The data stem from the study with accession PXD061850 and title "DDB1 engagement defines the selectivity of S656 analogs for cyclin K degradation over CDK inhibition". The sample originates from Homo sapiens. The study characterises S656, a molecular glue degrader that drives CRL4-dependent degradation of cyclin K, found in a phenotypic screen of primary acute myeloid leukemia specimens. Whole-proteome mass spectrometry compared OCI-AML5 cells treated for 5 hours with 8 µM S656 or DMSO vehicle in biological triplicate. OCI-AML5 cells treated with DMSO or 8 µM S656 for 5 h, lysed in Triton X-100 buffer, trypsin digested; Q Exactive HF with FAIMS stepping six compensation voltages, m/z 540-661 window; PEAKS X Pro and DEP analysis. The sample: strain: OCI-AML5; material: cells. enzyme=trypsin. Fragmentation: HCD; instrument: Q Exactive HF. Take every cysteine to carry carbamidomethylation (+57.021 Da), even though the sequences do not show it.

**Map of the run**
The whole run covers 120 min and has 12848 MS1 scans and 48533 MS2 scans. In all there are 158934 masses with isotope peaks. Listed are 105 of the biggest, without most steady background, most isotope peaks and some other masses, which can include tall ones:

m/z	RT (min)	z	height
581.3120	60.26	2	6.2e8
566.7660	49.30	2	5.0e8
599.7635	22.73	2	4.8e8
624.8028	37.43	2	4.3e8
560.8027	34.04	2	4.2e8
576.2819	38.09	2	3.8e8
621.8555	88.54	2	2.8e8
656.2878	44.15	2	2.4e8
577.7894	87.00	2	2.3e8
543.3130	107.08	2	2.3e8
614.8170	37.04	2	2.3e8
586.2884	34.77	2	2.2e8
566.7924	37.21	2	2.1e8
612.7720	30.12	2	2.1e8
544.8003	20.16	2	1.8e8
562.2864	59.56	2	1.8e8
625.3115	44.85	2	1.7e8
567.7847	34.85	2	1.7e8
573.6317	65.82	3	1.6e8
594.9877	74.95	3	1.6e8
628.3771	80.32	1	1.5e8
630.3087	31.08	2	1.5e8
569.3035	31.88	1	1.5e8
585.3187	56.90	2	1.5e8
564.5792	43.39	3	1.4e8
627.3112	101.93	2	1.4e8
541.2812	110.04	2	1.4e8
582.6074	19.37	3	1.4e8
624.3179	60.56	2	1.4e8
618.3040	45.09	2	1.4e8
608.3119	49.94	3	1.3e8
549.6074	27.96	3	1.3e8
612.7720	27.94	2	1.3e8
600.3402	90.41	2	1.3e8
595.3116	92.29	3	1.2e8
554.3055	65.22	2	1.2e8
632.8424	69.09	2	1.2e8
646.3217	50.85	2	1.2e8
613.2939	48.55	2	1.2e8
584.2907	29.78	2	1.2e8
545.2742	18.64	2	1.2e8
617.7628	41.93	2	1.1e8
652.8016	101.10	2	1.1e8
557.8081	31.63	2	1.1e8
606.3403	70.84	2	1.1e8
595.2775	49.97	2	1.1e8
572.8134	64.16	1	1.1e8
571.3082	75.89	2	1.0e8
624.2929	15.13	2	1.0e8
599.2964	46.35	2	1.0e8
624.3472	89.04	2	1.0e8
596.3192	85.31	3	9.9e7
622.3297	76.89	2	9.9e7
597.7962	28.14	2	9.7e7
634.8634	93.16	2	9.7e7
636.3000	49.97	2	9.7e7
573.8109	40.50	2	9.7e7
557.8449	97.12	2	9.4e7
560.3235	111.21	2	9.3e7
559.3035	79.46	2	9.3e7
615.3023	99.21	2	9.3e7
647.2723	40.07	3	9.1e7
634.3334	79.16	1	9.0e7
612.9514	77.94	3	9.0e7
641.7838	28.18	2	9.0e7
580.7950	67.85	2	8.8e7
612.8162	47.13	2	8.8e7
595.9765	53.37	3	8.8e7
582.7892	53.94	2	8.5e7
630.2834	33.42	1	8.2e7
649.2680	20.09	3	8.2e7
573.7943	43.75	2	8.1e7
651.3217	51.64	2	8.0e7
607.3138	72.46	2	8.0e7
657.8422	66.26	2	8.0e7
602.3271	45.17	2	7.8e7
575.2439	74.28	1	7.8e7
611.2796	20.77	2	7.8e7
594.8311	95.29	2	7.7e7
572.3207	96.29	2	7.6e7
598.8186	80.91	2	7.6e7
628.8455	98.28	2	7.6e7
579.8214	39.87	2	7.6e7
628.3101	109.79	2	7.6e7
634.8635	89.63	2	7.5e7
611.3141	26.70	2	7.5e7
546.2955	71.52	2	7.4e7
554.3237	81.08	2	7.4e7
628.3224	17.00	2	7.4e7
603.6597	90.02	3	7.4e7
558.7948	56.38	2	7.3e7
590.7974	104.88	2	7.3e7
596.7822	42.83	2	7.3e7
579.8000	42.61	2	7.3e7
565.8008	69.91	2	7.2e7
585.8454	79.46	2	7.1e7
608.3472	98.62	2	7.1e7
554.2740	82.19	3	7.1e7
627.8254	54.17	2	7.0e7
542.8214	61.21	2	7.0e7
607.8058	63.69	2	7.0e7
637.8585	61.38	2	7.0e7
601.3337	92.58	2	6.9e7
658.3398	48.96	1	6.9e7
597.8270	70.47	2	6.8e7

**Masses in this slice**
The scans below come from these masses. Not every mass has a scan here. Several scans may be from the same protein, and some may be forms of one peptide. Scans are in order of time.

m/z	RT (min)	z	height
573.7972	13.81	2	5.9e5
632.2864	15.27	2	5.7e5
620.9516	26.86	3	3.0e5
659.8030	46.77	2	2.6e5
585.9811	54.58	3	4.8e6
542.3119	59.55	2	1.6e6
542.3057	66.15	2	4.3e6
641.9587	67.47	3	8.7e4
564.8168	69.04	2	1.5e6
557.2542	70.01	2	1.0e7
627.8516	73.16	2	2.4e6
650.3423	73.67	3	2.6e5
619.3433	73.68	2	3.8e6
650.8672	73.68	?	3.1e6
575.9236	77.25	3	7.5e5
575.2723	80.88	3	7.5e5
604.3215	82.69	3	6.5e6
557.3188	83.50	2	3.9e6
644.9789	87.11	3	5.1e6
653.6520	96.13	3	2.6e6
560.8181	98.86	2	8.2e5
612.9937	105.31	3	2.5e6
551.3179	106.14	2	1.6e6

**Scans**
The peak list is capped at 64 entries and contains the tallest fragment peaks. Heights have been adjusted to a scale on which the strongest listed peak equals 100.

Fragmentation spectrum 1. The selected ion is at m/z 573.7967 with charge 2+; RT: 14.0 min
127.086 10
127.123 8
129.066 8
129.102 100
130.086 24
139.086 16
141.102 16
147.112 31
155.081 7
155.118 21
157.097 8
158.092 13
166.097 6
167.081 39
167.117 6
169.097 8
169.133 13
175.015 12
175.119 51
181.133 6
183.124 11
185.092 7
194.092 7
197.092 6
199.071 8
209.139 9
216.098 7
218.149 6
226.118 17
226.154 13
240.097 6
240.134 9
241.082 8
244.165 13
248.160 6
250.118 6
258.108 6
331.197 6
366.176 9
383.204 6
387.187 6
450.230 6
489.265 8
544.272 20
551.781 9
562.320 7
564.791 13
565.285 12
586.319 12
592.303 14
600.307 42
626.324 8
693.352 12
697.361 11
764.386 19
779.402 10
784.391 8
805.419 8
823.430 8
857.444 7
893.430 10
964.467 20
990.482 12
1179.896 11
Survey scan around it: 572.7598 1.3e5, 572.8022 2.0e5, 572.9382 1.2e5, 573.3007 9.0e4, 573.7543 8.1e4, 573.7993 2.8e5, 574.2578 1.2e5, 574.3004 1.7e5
Proposed sequence: [+26.0157]-RAEATAASTSR (prob. 0.90)
Annotated peaks: 158.092 is y1-17; 175.119 is y1; 183.124 is b1; 366.176 is b3-17; 383.204 is b3; 450.230 is y4; 564.791 is precursor-18(2+); 565.285 is precursor-17(2+); 592.303 is y6; 626.324 is b6; 693.352 is y7; 697.361 is b7; 764.386 is y8; 784.391 is b8; 893.430 is y9; 964.467 is y10

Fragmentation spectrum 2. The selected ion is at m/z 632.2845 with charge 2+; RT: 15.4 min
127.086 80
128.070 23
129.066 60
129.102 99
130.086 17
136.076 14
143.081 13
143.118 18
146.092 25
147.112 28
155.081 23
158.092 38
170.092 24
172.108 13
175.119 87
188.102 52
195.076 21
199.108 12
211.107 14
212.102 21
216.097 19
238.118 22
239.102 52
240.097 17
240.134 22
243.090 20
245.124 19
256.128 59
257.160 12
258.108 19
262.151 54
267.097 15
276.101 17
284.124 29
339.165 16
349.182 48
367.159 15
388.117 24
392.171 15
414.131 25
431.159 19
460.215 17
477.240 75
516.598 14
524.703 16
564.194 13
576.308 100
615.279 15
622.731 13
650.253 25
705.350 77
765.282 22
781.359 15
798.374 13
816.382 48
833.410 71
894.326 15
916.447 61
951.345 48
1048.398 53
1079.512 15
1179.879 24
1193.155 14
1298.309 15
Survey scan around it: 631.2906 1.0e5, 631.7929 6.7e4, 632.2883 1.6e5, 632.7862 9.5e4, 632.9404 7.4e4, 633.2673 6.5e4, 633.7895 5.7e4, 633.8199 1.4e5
Proposed sequence: [+26.0157]-QEM[+15.9949]QEVQSSR (prob. 0.90)
Annotated peaks: 127.086 is a1; 155.081 is b1; 158.092 is y1-17; 175.119 is y1; 188.102 is int. QS-28; 216.097 is int. QS; 240.097 is int. QE-18; 245.124 is y2-17; 256.128 is a2; 258.108 is int. QE; 262.151 is y2; 267.097 is b2-17; 276.101 is int. M[+15.9949]Q; 284.124 is b2; 349.182 is y3; 367.159 is b3-64; 414.131 is b3-17; 431.159 is b3; 460.215 is y4-17; 477.240 is y4; 576.308 is y5; 705.350 is y6; 816.382 is y7-17; 833.410 is y7; 916.447 is y8-64

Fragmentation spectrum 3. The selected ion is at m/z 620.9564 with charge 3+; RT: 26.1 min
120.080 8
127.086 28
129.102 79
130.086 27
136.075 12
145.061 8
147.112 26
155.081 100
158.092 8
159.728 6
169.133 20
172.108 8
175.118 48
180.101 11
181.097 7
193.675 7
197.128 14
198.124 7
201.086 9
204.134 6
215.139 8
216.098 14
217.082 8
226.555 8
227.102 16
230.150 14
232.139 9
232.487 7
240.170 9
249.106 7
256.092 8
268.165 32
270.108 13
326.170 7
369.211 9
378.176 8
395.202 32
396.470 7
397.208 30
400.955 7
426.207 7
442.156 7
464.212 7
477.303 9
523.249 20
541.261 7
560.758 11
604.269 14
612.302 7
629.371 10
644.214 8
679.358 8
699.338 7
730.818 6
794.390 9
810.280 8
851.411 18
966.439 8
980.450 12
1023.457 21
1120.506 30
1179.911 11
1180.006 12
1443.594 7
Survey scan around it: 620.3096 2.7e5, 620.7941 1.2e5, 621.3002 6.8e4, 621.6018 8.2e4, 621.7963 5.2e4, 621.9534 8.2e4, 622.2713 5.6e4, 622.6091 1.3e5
Proposed sequence: [+26.0157]-AGLESGAEPGDGDSDTTKK (prob. 0.90)
Annotated peaks: 127.086 is a2; 129.102 is y1-18; 130.086 is y1-17; 145.061 is int. SG; 147.112 is y1; 155.081 is b2; 201.086 is int. AE; 216.098 is int. SGA; 217.082 is int. ES; 227.102 is int. EP; 230.150 is y4-18(2+); 240.170 is a3; 268.165 is b3; 270.108 is int. PGD; 369.211 is a4; 397.208 is b4; 426.207 is y8(2+); 442.156 is int. PGDGD; 477.303 is y4; 523.249 is b6-18; 541.261 is b6; 560.758 is y11(2+); 612.302 is b7; 679.358 is y6; 794.390 is y7; 851.411 is y8; 966.439 is y9; 1023.457 is y10; 1120.506 is y11

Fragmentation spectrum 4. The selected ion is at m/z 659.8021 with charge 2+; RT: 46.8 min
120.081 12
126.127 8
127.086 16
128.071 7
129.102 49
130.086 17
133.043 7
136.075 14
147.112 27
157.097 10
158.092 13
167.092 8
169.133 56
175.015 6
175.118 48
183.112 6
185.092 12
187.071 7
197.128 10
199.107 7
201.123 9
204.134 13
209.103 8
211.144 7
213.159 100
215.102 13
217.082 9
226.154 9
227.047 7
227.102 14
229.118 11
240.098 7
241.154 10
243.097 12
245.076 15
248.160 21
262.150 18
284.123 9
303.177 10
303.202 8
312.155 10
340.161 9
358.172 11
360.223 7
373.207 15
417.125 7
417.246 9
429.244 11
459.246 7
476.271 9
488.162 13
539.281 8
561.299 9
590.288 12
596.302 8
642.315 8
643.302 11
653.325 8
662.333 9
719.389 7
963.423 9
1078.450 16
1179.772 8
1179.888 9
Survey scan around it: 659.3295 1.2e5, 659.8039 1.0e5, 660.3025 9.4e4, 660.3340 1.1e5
Proposed sequence: [+26.0157]-TIDEGDADEVTK (prob. 0.85)
Annotated peaks: 128.071 is b1; 129.102 is y1-18; 130.086 is y1-17; 147.112 is y1; 213.159 is a2; 241.154 is b2; 248.160 is y2; 417.125 is int. DEGD; 459.246 is y4-17; 476.271 is y4; 662.333 is y6; 963.423 is y9; 1078.450 is y10

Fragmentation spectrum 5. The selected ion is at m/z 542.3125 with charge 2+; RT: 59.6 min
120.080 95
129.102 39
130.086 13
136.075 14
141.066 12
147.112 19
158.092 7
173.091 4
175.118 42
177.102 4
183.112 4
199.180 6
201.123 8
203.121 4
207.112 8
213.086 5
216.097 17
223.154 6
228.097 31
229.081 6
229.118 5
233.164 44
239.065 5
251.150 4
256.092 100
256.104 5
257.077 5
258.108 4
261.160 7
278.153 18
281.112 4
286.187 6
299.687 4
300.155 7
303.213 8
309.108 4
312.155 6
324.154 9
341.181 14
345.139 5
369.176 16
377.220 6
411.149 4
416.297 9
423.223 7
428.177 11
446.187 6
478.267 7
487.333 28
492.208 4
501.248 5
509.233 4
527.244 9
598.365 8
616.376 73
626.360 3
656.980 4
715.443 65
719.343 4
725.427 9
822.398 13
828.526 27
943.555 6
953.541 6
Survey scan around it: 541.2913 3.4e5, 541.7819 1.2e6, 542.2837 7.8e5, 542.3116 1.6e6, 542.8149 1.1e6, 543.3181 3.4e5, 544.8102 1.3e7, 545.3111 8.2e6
Proposed sequence: [+26.0157]-NDLVEALKR (prob. 0.85)
Annotated peaks: 141.066 is b1; 158.092 is y1-17; 175.118 is y1; 201.123 is int. DL-28; 228.097 is a2; 229.118 is int. DL; 239.065 is b2-17; 256.092 is b2; 286.187 is y2-17; 299.687 is y5-18(2+); 300.155 is int. VEA; 303.213 is y2; 341.181 is a3; 369.176 is b3; 416.297 is y3; 487.333 is y4; 598.365 is y5-18; 616.376 is y5; 715.443 is y6; 828.526 is y7; 943.555 is y8

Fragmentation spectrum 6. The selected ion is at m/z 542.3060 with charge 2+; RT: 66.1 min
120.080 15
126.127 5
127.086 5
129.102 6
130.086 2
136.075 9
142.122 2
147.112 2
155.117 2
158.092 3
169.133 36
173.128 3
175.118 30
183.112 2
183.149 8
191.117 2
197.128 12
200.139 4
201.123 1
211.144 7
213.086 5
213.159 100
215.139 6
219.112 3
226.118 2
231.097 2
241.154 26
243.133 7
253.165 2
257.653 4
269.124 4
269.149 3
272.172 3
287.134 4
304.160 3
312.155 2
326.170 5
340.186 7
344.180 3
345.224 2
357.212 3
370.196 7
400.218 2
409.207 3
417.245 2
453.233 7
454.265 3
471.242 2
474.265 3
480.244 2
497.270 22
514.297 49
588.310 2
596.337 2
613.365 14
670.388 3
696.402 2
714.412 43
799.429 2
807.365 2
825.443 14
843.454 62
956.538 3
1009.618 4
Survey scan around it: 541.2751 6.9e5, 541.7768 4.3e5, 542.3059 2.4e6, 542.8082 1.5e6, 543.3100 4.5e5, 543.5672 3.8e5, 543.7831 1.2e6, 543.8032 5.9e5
Proposed sequence: [+26.0157]-TLETVPLER (prob. 0.90)
Annotated peaks: 158.092 is y1-17; 169.133 is int. VP-28; 173.128 is int. TV-28; 175.118 is y1; 183.112 is int. TV-18; 183.149 is int. PL-28; 197.128 is int. VP; 201.123 is int. TV; 211.144 is int. PL; 213.086 is int. ET-18; 213.159 is a2; 215.139 is int. LE-28; 231.097 is int. ET; 241.154 is b2; 243.133 is int. LE; 257.653 is y4(2+); 287.134 is y2-17; 304.160 is y2; 326.170 is int. LET-18; 340.186 is int. PLE; 344.180 is int. LET; 370.196 is b3; 400.218 is y3-17; 417.245 is y3; 453.233 is b4-18; 471.242 is b4; 497.270 is y4-17; 514.297 is y4; 596.337 is y5-17; 613.365 is y5; 696.402 is y6-18; 714.412 is y6; 825.443 is y7-18; 843.454 is y7; 956.538 is y8

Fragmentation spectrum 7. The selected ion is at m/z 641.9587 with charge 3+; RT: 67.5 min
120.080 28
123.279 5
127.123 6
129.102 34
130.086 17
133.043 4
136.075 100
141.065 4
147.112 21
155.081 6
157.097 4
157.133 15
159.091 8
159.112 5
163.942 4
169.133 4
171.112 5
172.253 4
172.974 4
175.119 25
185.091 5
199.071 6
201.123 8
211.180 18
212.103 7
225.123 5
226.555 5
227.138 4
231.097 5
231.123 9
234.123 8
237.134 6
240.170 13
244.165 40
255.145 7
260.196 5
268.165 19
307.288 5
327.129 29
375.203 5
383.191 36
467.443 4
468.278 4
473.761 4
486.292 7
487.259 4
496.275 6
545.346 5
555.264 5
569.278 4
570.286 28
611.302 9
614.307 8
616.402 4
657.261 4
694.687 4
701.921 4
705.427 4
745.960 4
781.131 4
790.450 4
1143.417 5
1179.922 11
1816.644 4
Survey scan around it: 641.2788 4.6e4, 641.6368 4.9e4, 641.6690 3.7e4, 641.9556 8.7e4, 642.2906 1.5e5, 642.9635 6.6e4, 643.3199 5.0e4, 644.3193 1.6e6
Proposed sequence: [+26.0157]-LQDLDTDYGSGYPNDPK (prob. 0.40)
Annotated peaks: 129.102 is y1-18; 130.086 is y1-17; 136.075 is immonium Y; 147.112 is y1; 212.103 is int. PN; 227.138 is y2-17; 240.170 is a2; 244.165 is y2; 268.165 is b2; 327.129 is int. PND; 383.191 is b3; 468.278 is a4; 496.275 is b4; 570.286 is y5; 611.302 is b5

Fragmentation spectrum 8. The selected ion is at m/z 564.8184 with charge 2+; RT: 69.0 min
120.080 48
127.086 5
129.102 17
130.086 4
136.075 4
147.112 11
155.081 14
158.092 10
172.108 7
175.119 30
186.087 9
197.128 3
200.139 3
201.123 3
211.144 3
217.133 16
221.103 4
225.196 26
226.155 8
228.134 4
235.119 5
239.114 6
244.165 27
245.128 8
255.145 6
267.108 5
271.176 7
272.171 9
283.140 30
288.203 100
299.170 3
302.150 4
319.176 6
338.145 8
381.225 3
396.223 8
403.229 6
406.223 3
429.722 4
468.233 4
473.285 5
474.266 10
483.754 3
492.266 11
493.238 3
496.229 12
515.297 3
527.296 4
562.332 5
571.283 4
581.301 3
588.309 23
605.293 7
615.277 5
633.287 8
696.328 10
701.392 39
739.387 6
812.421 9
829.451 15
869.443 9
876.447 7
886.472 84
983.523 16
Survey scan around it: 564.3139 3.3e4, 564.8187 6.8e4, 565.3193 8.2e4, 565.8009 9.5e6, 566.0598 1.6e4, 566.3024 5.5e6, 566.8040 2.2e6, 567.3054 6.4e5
Proposed sequence: [+26.0157]-ILHTAWHPK (prob. 0.35)
Annotated peaks: 129.102 is y1-18; 130.086 is y1-17; 147.112 is y1; 225.196 is a2; 226.155 is y2-18; 244.165 is y2; 381.225 is y3; 429.722 is y7-18(2+); 473.285 is b4-18; 562.332 is b5; 739.387 is y6; 876.447 is y7

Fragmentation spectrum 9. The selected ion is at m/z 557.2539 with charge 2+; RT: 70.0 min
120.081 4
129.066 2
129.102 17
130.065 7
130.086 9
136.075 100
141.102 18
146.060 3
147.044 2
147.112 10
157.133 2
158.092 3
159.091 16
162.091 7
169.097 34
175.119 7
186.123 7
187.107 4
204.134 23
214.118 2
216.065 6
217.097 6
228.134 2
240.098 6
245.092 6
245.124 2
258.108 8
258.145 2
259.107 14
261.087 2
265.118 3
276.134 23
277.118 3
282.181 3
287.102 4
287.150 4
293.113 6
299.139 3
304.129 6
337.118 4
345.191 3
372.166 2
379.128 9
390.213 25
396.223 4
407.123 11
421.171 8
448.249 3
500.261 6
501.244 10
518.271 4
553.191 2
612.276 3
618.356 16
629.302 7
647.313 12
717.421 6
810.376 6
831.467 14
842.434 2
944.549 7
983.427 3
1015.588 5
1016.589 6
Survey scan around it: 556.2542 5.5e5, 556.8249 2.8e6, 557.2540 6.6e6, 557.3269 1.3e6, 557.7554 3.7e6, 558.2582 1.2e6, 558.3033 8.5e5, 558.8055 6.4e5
Proposed sequence: [+26.0157]-NYYEQWGK (prob. 0.85)
Annotated peaks: 129.102 is y1-18; 130.086 is y1-17; 136.075 is immonium Y; 147.112 is y1; 159.091 is immonium W; 186.123 is y2-18; 187.107 is y2-17; 204.134 is y2; 240.098 is int. EQ-18; 258.108 is int. EQ; 265.118 is int. YE-28; 276.134 is a2; 287.102 is b2-17; 293.113 is int. YE; 304.129 is b2; 372.166 is int. QWG; 390.213 is y3; 421.171 is int. YEQ; 500.261 is y4-18; 501.244 is y4-17; 518.271 is y4; 629.302 is y5-18; 647.313 is y5; 810.376 is y6

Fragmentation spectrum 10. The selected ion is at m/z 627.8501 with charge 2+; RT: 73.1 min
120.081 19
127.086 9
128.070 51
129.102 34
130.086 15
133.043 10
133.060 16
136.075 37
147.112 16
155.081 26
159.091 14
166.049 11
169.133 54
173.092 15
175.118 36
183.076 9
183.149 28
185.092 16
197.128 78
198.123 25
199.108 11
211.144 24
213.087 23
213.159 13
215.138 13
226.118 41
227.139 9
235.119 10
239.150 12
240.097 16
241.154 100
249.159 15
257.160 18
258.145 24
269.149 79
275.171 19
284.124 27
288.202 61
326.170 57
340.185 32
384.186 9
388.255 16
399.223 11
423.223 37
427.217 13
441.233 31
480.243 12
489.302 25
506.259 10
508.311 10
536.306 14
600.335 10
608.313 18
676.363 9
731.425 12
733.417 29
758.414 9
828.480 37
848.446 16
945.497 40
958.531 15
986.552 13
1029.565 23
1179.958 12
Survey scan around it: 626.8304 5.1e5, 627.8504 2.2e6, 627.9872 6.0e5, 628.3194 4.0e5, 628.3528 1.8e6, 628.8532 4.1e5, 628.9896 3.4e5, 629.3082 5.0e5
Proposed sequence: [+26.0157]-IEGTPLETIQK (prob. 0.90)
Annotated peaks: 129.102 is y1-18; 130.086 is y1-17; 147.112 is y1; 241.154 is a2; 257.160 is y2-18; 258.145 is y2-17; 269.149 is b2; 275.171 is y2; 326.170 is b3; 340.185 is int. PLE; 388.255 is y3; 399.223 is a4; 427.217 is b4; 441.233 is int. TPLE; 489.302 is y4; 506.259 is b5-18; 600.335 is y5-18; 731.425 is y6; 828.480 is y7; 986.552 is y9

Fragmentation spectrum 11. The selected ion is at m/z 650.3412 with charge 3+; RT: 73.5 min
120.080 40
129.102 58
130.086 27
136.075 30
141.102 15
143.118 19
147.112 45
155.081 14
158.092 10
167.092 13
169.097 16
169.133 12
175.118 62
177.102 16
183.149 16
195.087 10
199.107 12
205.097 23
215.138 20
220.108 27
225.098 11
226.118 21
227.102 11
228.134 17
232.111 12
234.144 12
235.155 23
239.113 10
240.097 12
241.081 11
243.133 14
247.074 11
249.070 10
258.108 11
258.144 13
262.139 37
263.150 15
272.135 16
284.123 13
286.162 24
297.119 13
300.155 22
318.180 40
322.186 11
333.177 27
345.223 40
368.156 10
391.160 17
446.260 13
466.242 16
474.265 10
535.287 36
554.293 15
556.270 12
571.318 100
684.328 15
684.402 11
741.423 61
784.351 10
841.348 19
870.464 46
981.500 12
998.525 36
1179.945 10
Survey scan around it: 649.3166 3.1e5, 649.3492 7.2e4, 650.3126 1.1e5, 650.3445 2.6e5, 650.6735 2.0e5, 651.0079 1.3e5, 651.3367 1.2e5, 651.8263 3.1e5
Proposed sequence: LEQGQAGPAVQEGLPEGLR (prob. 0.99)
Annotated peaks: 158.092 is y1-17; 175.118 is y1; 215.138 is a2; 226.118 is int. AGP; 243.133 is b2; 284.123 is int. PEG; 286.162 is y5(2+); 300.155 is int. EGL; 345.223 is y3; 474.265 is y4; 554.293 is y5-17; 556.270 is b5; 571.318 is y5; 684.328 is b7; 684.402 is y6; 741.423 is y7; 870.464 is y8; 981.500 is y9-17; 998.525 is y9

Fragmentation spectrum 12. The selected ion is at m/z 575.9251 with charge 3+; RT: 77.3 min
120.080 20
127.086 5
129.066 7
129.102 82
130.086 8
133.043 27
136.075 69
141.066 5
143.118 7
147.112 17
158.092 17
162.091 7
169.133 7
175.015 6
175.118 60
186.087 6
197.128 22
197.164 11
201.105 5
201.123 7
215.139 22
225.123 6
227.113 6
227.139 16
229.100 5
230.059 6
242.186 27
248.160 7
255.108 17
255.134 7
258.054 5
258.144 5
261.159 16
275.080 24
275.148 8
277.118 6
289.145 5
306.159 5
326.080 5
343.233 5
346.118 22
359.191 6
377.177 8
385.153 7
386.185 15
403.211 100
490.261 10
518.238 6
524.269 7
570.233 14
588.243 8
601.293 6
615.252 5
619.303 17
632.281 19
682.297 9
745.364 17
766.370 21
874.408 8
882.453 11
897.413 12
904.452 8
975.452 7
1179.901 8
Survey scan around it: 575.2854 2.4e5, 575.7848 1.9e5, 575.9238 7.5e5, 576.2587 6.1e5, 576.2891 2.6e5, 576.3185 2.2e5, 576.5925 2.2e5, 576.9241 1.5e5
Proposed sequence: EICNAYTELNDPMR (prob. 0.99)
Annotated peaks: 133.043 is immonium C(cam); 136.075 is immonium Y; 158.092 is y1-17; 175.118 is y1; 186.087 is int. NA; 201.105 is int. PM-28; 215.139 is a2; 225.123 is b2-18; 229.100 is int. PM; 275.080 is int. CN; 306.159 is y2; 346.118 is int. CNA; 385.153 is b3-18; 386.185 is y3-17; 403.211 is y3; 518.238 is y4; 570.233 is b5-18; 588.243 is b5; 615.252 is y5-17; 632.281 is y5; 745.364 is y6; 874.408 is y7; 975.452 is y8

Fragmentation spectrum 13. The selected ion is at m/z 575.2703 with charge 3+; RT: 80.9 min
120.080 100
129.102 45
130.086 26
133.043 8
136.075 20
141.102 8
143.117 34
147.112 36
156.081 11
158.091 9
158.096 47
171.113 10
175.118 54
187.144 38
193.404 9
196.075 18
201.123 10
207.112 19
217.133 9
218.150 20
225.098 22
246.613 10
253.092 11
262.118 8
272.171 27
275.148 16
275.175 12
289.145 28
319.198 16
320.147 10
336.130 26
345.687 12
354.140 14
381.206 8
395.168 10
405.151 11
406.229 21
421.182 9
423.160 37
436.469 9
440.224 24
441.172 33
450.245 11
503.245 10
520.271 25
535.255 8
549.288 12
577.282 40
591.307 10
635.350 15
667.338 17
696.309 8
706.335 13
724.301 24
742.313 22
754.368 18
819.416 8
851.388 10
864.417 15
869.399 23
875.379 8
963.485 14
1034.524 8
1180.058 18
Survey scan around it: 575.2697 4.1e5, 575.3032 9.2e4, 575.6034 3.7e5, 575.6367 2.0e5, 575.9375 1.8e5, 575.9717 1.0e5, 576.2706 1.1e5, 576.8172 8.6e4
Proposed sequence: ESHSPFGLDSFNSTAK (prob. 0.99)
Annotated peaks: 120.080 is immonium F; 129.102 is y1-18; 130.086 is y1-17; 147.112 is y1; 201.123 is y2-17; 218.150 is y2; 319.198 is y3; 336.130 is b3-18; 354.140 is b3; 406.229 is y4; 423.160 is b4-18; 441.172 is b4; 503.245 is y5-17; 520.271 is y5; 667.338 is y6; 724.301 is b7-18; 742.313 is b7; 754.368 is y7; 851.388 is y8-18; 869.399 is y8

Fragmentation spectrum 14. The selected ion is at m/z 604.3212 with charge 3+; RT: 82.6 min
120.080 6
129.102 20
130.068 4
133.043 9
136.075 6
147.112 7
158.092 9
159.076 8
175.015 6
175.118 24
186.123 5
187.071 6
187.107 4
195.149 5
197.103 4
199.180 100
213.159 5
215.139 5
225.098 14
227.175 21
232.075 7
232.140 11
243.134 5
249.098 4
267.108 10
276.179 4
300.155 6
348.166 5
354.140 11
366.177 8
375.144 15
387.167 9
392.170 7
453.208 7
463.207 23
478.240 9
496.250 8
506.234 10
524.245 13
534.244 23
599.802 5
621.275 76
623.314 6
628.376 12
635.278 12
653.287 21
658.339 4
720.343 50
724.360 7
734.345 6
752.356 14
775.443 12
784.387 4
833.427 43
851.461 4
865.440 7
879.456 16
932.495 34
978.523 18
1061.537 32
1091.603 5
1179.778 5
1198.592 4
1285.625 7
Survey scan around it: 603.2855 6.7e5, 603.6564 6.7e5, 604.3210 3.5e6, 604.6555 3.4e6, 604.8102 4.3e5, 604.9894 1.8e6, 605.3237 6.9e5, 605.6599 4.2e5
Proposed sequence: LIEGLSHEVIVSAACGR (prob. 0.99)
Annotated peaks: 133.043 is immonium C(cam); 158.092 is y1-17; 159.076 is int. SA; 175.118 is y1; 187.071 is int. EG; 187.107 is int. VS; 197.103 is int. SH-28; 199.180 is a2; 213.159 is int. VI; 215.139 is int. IE-28; 225.098 is int. SH; 227.175 is b2; 232.075 is int. AC; 232.140 is y2; 243.134 is int. IE; 249.098 is int. HE-18; 267.108 is int. HE; 300.155 is int. IEG; 348.166 is int. HEV-18; 354.140 is int. SHE; 366.177 is int. HEV; 375.144 is y3-17; 392.170 is y3; 453.208 is int. SHEV; 463.207 is y4; 534.244 is y5; 599.802 is y11(2+); 621.275 is y6; 720.343 is y7; 833.427 is y8; 851.461 is a8; 879.456 is b8; 932.495 is y9; 978.523 is b9; 1061.537 is y10; 1091.603 is b10; 1198.592 is y11; 1285.625 is y12

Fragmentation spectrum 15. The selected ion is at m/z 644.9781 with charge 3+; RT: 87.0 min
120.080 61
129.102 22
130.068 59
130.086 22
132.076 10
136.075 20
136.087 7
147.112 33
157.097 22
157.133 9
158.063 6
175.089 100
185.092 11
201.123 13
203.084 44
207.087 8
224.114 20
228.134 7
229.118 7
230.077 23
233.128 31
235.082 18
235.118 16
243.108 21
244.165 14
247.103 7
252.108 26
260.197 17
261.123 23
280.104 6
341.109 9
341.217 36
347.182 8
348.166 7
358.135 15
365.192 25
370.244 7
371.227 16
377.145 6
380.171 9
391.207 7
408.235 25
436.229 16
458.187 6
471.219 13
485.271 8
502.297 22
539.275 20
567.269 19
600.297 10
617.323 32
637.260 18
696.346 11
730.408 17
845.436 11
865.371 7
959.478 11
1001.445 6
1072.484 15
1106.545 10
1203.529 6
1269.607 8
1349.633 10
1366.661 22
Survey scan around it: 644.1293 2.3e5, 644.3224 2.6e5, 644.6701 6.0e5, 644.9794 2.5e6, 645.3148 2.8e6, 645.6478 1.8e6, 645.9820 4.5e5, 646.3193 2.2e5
Proposed sequence: MALNHPYFNDLDNQIK (prob. 0.99)
Annotated peaks: 120.080 is immonium F; 129.102 is y1-18; 130.086 is y1-17; 136.075 is immonium Y; 147.112 is y1; 175.089 is a2; 201.123 is int. DL-28; 203.084 is b2; 224.114 is int. NH-28; 228.134 is int. LN; 229.118 is int. DL; 230.077 is int. ND; 233.128 is int. PY-28; 235.118 is int. HP; 243.108 is int. NQ; 252.108 is int. NH; 260.197 is y2; 261.123 is int. PY; 358.135 is int. DNQ; 365.192 is int. LNH; 370.244 is y3-18; 371.227 is y3-17; 377.145 is int. FND; 436.229 is int. ALNH; 458.187 is int. NDLD; 471.219 is int. LDNQ; 485.271 is y4-17; 502.297 is y4; 539.275 is a5; 567.269 is b5; 600.297 is y5-17; 617.323 is y5; 637.260 is int. PYFND; 730.408 is y6; 845.436 is y7; 959.478 is y8; 1106.545 is y9; 1203.529 is b10; 1269.607 is y10; 1349.633 is y11-17; 1366.661 is y11

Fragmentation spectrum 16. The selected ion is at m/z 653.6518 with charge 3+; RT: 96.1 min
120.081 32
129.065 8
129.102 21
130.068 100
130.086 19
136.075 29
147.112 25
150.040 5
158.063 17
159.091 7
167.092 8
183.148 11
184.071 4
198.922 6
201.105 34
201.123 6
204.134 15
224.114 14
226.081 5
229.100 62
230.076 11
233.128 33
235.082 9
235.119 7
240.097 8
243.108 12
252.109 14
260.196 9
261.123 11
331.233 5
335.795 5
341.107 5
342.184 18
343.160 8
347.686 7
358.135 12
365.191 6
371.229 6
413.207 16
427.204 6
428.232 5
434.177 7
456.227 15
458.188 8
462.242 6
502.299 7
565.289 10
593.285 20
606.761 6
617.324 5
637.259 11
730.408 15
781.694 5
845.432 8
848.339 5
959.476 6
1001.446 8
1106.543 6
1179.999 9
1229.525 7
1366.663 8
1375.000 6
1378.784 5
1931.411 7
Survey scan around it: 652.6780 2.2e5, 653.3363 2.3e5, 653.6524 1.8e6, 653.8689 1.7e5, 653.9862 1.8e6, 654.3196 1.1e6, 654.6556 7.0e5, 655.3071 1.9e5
Compared with scan 15, this peptide measures about 26.02 Da heavier. The peaks in common include scan 15's y2, y4, y5, y6, y7, y8, y9 and y11. Moved by the same mass: that scan's b2 to 229.100, b5 to 593.285.
Proposed sequence: [+26.0157]-MALNHPYFNDLDNQIK (prob. 0.90)
Annotated peaks: 120.081 is immonium F; 129.102 is y1-18; 130.068 is a1; 130.086 is y1-17; 136.075 is immonium Y; 147.112 is y1; 158.063 is b1; 201.105 is a2; 224.114 is int. NH-28; 229.100 is b2; 230.076 is int. ND; 233.128 is int. PY-28; 235.119 is int. HP; 243.108 is int. NQ; 252.109 is int. NH; 260.196 is y2; 261.123 is int. PY; 342.184 is b3; 343.160 is int. NDL; 358.135 is int. DNQ; 365.191 is int. LNH; 371.229 is y3-17; 427.204 is b7(2+); 428.232 is a4; 456.227 is b4; 458.188 is int. NDLD; 462.242 is int. LNHP; 502.299 is y4; 565.289 is a5; 593.285 is b5; 606.761 is b10-17(2+); 617.324 is y5; 637.259 is int. PYFND; 730.408 is y6; 845.432 is y7; 959.476 is y8; 1106.543 is y9; 1366.663 is y11

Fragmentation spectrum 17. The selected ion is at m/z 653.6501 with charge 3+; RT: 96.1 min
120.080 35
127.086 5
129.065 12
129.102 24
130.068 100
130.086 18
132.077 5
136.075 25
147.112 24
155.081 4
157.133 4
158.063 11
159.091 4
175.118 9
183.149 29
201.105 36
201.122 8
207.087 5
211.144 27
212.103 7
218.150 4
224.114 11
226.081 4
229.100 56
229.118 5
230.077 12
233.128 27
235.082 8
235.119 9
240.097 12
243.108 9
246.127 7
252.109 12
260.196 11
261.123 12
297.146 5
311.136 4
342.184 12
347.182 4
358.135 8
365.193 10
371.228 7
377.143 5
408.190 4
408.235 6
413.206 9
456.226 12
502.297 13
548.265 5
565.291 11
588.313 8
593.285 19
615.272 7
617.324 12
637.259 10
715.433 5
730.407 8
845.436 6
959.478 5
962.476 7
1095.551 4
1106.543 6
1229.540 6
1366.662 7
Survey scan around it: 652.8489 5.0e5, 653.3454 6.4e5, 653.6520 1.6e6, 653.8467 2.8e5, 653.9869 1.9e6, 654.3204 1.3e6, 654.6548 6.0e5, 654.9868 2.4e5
The same precursor as scan 16 and at about the same time. The peaks in common include that scan's y2, y4, y5, y6, y7, y8, y9 and y11.
Proposed sequence: [+26.0157]-MALNHPYFNDLDNQIK (prob. 0.90)
Annotated peaks: 120.080 is immonium F; 129.102 is y1-18; 130.068 is a1; 130.086 is y1-17; 136.075 is immonium Y; 147.112 is y1; 158.063 is b1; 201.105 is a2; 201.122 is int. DL-28; 224.114 is int. NH-28; 229.100 is b2; 229.118 is int. DL; 230.077 is int. ND; 233.128 is int. PY-28; 235.119 is int. HP; 243.108 is int. NQ; 252.109 is int. NH; 260.196 is y2; 261.123 is int. PY; 297.146 is b5(2+); 311.136 is int. YF; 342.184 is b3; 358.135 is int. DNQ; 365.193 is int. LNH; 371.228 is y3-17; 377.143 is int. FND; 408.190 is int. PYF; 456.226 is b4; 502.297 is y4; 565.291 is a5; 593.285 is b5; 615.272 is b10(2+); 617.324 is y5; 637.259 is int. PYFND; 730.407 is y6; 845.436 is y7; 959.478 is y8; 1106.543 is y9; 1229.540 is b10; 1366.662 is y11

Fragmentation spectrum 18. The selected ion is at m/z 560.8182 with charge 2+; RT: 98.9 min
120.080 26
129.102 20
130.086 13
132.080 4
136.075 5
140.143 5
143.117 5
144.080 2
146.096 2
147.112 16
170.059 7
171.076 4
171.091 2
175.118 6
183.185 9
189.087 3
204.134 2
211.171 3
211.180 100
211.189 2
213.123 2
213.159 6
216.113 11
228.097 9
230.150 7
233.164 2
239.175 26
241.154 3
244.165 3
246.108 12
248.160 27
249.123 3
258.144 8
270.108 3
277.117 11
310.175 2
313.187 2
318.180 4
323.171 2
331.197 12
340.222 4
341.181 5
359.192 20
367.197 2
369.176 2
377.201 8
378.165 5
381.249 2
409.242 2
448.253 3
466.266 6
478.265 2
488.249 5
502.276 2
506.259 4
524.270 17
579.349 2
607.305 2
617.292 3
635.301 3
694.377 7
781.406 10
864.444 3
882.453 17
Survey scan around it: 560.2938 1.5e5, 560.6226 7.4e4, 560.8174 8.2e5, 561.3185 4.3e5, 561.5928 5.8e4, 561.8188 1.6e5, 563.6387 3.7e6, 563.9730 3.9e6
Proposed sequence: [+26.0157]-VLTSGIFETK (prob. 0.85)
Annotated peaks: 120.080 is immonium F; 129.102 is y1-18; 130.086 is y1-17; 147.112 is y1; 171.076 is int. TS-18; 189.087 is int. TS; 211.180 is a2; 228.097 is int. TSG-18; 230.150 is y2-18; 239.175 is b2; 246.108 is int. TSG; 248.160 is y2; 249.123 is int. FE-28; 258.144 is int. SGI; 277.117 is int. FE; 310.175 is y5-18(2+); 318.180 is int. GIF; 340.222 is b3; 359.192 is y3-18; 377.201 is y3; 378.165 is int. FET; 409.242 is b4-18; 466.266 is b5-18; 506.259 is y4-18; 524.270 is y4; 579.349 is b6-18; 694.377 is y6; 781.406 is y7; 864.444 is y8-18; 882.453 is y8

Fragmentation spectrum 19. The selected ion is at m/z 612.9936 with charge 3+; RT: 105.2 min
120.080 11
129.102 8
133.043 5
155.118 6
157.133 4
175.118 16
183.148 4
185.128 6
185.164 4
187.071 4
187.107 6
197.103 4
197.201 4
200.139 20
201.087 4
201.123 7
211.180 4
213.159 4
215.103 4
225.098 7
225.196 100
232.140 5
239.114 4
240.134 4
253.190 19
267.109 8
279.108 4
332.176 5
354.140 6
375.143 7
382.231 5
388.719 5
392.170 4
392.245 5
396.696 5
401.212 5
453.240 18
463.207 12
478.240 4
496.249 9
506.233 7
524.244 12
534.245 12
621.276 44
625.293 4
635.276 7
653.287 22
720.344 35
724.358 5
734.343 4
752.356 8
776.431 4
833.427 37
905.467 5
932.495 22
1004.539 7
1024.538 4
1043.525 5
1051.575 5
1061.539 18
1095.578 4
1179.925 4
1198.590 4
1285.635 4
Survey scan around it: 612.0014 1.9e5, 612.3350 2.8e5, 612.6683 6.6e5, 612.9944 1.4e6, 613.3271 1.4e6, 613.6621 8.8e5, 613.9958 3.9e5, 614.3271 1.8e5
Against scan 14, this peptide measures about 26.02 Da heavier. Shared peaks include scan 14's y5, y6, y7, y8, y9, y10, y11 and y12. Moved by the same mass: scan 14's b2 to 253.190, b8 to 905.467, b9 to 1004.539.
Proposed sequence: [+26.0157]-LIEGLSHEVIVSAACGR (prob. 0.85)
Annotated peaks: 133.043 is immonium C(cam); 175.118 is y1; 185.164 is int. VI-28; 187.071 is int. EG; 187.107 is int. VS; 197.103 is int. SH-28; 201.123 is int. LS; 213.159 is int. VI; 225.098 is int. SH; 225.196 is a2; 232.140 is y2; 239.114 is int. HE-28; 253.190 is b2; 267.109 is int. HE; 354.140 is int. SHE; 375.143 is y3-17; 382.231 is b3; 388.719 is b7(2+); 392.170 is y3; 453.240 is b8(2+); 463.207 is y4; 534.245 is y5; 621.276 is y6; 720.344 is y7; 776.431 is b7; 833.427 is y8; 905.467 is b8; 932.495 is y9; 1004.539 is b9; 1043.525 is y10-18; 1061.539 is y10; 1198.590 is y11; 1285.635 is y12

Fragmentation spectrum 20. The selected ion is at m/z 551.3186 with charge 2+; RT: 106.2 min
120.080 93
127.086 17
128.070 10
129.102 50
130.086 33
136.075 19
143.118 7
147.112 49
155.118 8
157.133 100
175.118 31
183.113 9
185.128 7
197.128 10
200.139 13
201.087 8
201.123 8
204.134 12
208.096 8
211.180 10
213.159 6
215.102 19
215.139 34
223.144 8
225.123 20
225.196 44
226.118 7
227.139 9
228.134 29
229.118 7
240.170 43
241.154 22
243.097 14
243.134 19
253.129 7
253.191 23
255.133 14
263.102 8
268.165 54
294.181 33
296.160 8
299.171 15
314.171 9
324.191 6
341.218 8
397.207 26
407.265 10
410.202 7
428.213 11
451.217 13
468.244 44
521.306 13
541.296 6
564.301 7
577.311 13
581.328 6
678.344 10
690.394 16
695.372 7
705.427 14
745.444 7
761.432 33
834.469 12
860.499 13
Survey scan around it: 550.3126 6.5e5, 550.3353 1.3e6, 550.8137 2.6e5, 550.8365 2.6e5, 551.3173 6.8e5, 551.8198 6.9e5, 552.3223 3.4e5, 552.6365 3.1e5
Proposed sequence: [+26.0157]-LQEALNLFK (prob. 0.90)
Annotated peaks: 120.080 is immonium F; 129.102 is y1-18; 130.086 is y1-17; 147.112 is y1; 240.170 is a2; 268.165 is b2; 294.181 is y2; 296.160 is int. EAL-18; 299.171 is int. ALN; 314.171 is int. EAL; 341.218 is int. LNL; 397.207 is b3; 407.265 is y3; 428.213 is int. EALN; 451.217 is b4-17; 468.244 is b4; 521.306 is y4; 564.301 is b5-17; 581.328 is b5; 678.344 is b6-17; 695.372 is b6; 705.427 is y6; 834.469 is y7

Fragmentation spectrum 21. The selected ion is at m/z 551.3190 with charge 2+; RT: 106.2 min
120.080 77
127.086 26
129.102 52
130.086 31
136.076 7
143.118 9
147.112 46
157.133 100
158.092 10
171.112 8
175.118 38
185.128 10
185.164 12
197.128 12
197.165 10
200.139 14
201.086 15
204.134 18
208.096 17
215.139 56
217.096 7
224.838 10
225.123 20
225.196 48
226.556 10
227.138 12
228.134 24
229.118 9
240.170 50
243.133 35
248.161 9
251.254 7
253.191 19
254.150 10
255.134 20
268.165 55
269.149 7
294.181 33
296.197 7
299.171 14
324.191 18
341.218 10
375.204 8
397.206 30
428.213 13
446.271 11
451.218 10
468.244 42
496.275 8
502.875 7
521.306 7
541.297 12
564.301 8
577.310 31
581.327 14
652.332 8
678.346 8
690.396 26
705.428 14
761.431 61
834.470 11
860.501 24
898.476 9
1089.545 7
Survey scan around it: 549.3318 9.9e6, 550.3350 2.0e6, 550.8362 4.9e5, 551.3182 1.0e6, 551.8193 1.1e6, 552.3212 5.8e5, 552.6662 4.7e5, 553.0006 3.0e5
The same precursor as scan 20 and at about the same time. The peaks in common include that scan's b3, b4, b5, y1, y2, y4, y6 and y7.
Proposed sequence: [+26.0157]-LQEALNLFK (prob. 0.90)
Annotated peaks: 120.080 is immonium F; 129.102 is y1-18; 130.086 is y1-17; 147.112 is y1; 240.170 is a2; 268.165 is b2; 294.181 is y2; 299.171 is int. ALN; 341.218 is int. LNL; 375.204 is int. NLF; 397.206 is b3; 428.213 is int. EALN; 451.218 is b4-17; 468.244 is b4; 521.306 is y4; 564.301 is b5-17; 581.327 is b5; 678.346 is b6-17; 705.428 is y6; 834.470 is y7

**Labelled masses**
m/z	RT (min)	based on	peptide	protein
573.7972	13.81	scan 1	[+26.0157]-RAEATAASTSR	SNAP29
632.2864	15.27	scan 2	[+26.0157]-QEM[+15.9949]QEVQSSR	HNRNPA2B1
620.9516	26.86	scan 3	[+26.0157]-AGLESGAEPGDGDSDTTKK	DKC1
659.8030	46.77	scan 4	[+26.0157]-TIDEGDADEVTK	KDM3B
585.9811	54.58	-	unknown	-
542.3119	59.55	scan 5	[+26.0157]-NDLVEALKR	CAPZB
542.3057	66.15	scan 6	[+26.0157]-TLETVPLER	HNRNPA2B1
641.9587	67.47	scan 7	[+26.0157]-LQDLDTDYGSGYPNDPK (only a guess)	RNASEH2A, if the peptide is right
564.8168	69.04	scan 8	[+26.0157]-ILHTAWHPK (only a guess)	PPP2R2A, if the peptide is right
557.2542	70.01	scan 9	[+26.0157]-NYYEQWGK	HNRNPA2B1
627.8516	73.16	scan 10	[+26.0157]-IEGTPLETIQK	NDUFB3
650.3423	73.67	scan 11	LEQGQAGPAVQEGLPEGLR	RAB44
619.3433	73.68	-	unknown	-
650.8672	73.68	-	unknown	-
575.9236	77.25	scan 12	EICNAYTELNDPMR	KARS1
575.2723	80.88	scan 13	ESHSPFGLDSFNSTAK	KDM3B
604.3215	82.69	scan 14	LIEGLSHEVIVSAACGR	RCC2
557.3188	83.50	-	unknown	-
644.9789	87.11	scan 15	MALNHPYFNDLDNQIK	CDK1
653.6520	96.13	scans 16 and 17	[+26.0157]-MALNHPYFNDLDNQIK	CDK1
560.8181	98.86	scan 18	[+26.0157]-VLTSGIFETK	GNAS
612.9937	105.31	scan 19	[+26.0157]-LIEGLSHEVIVSAACGR	RCC2
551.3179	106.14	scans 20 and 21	[+26.0157]-LQEALNLFK	GNAS

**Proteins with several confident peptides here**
- Scans 2, 6 and 9: 3 peptides of Heterogeneous nuclear ribonucleoproteins A2/B1 (HNRNPA2B1, P22626). These scans cover residues 4-12, 39-46 and 191-200 of its 353 residues.
- Scans 4 and 13: 2 peptides of Lysine-specific demethylase 3B (KDM3B, Q7LBC6). These scans cover residues 1250-1265 and 1589-1600 of its 1761 residues.
- Scans 18, 20 and 21: 2 peptides of Guanine nucleotide-binding protein G(s) subunit alpha isoforms short (GNAS, P63092). These scans cover residues 202-211 and 266-274 of its 394 residues.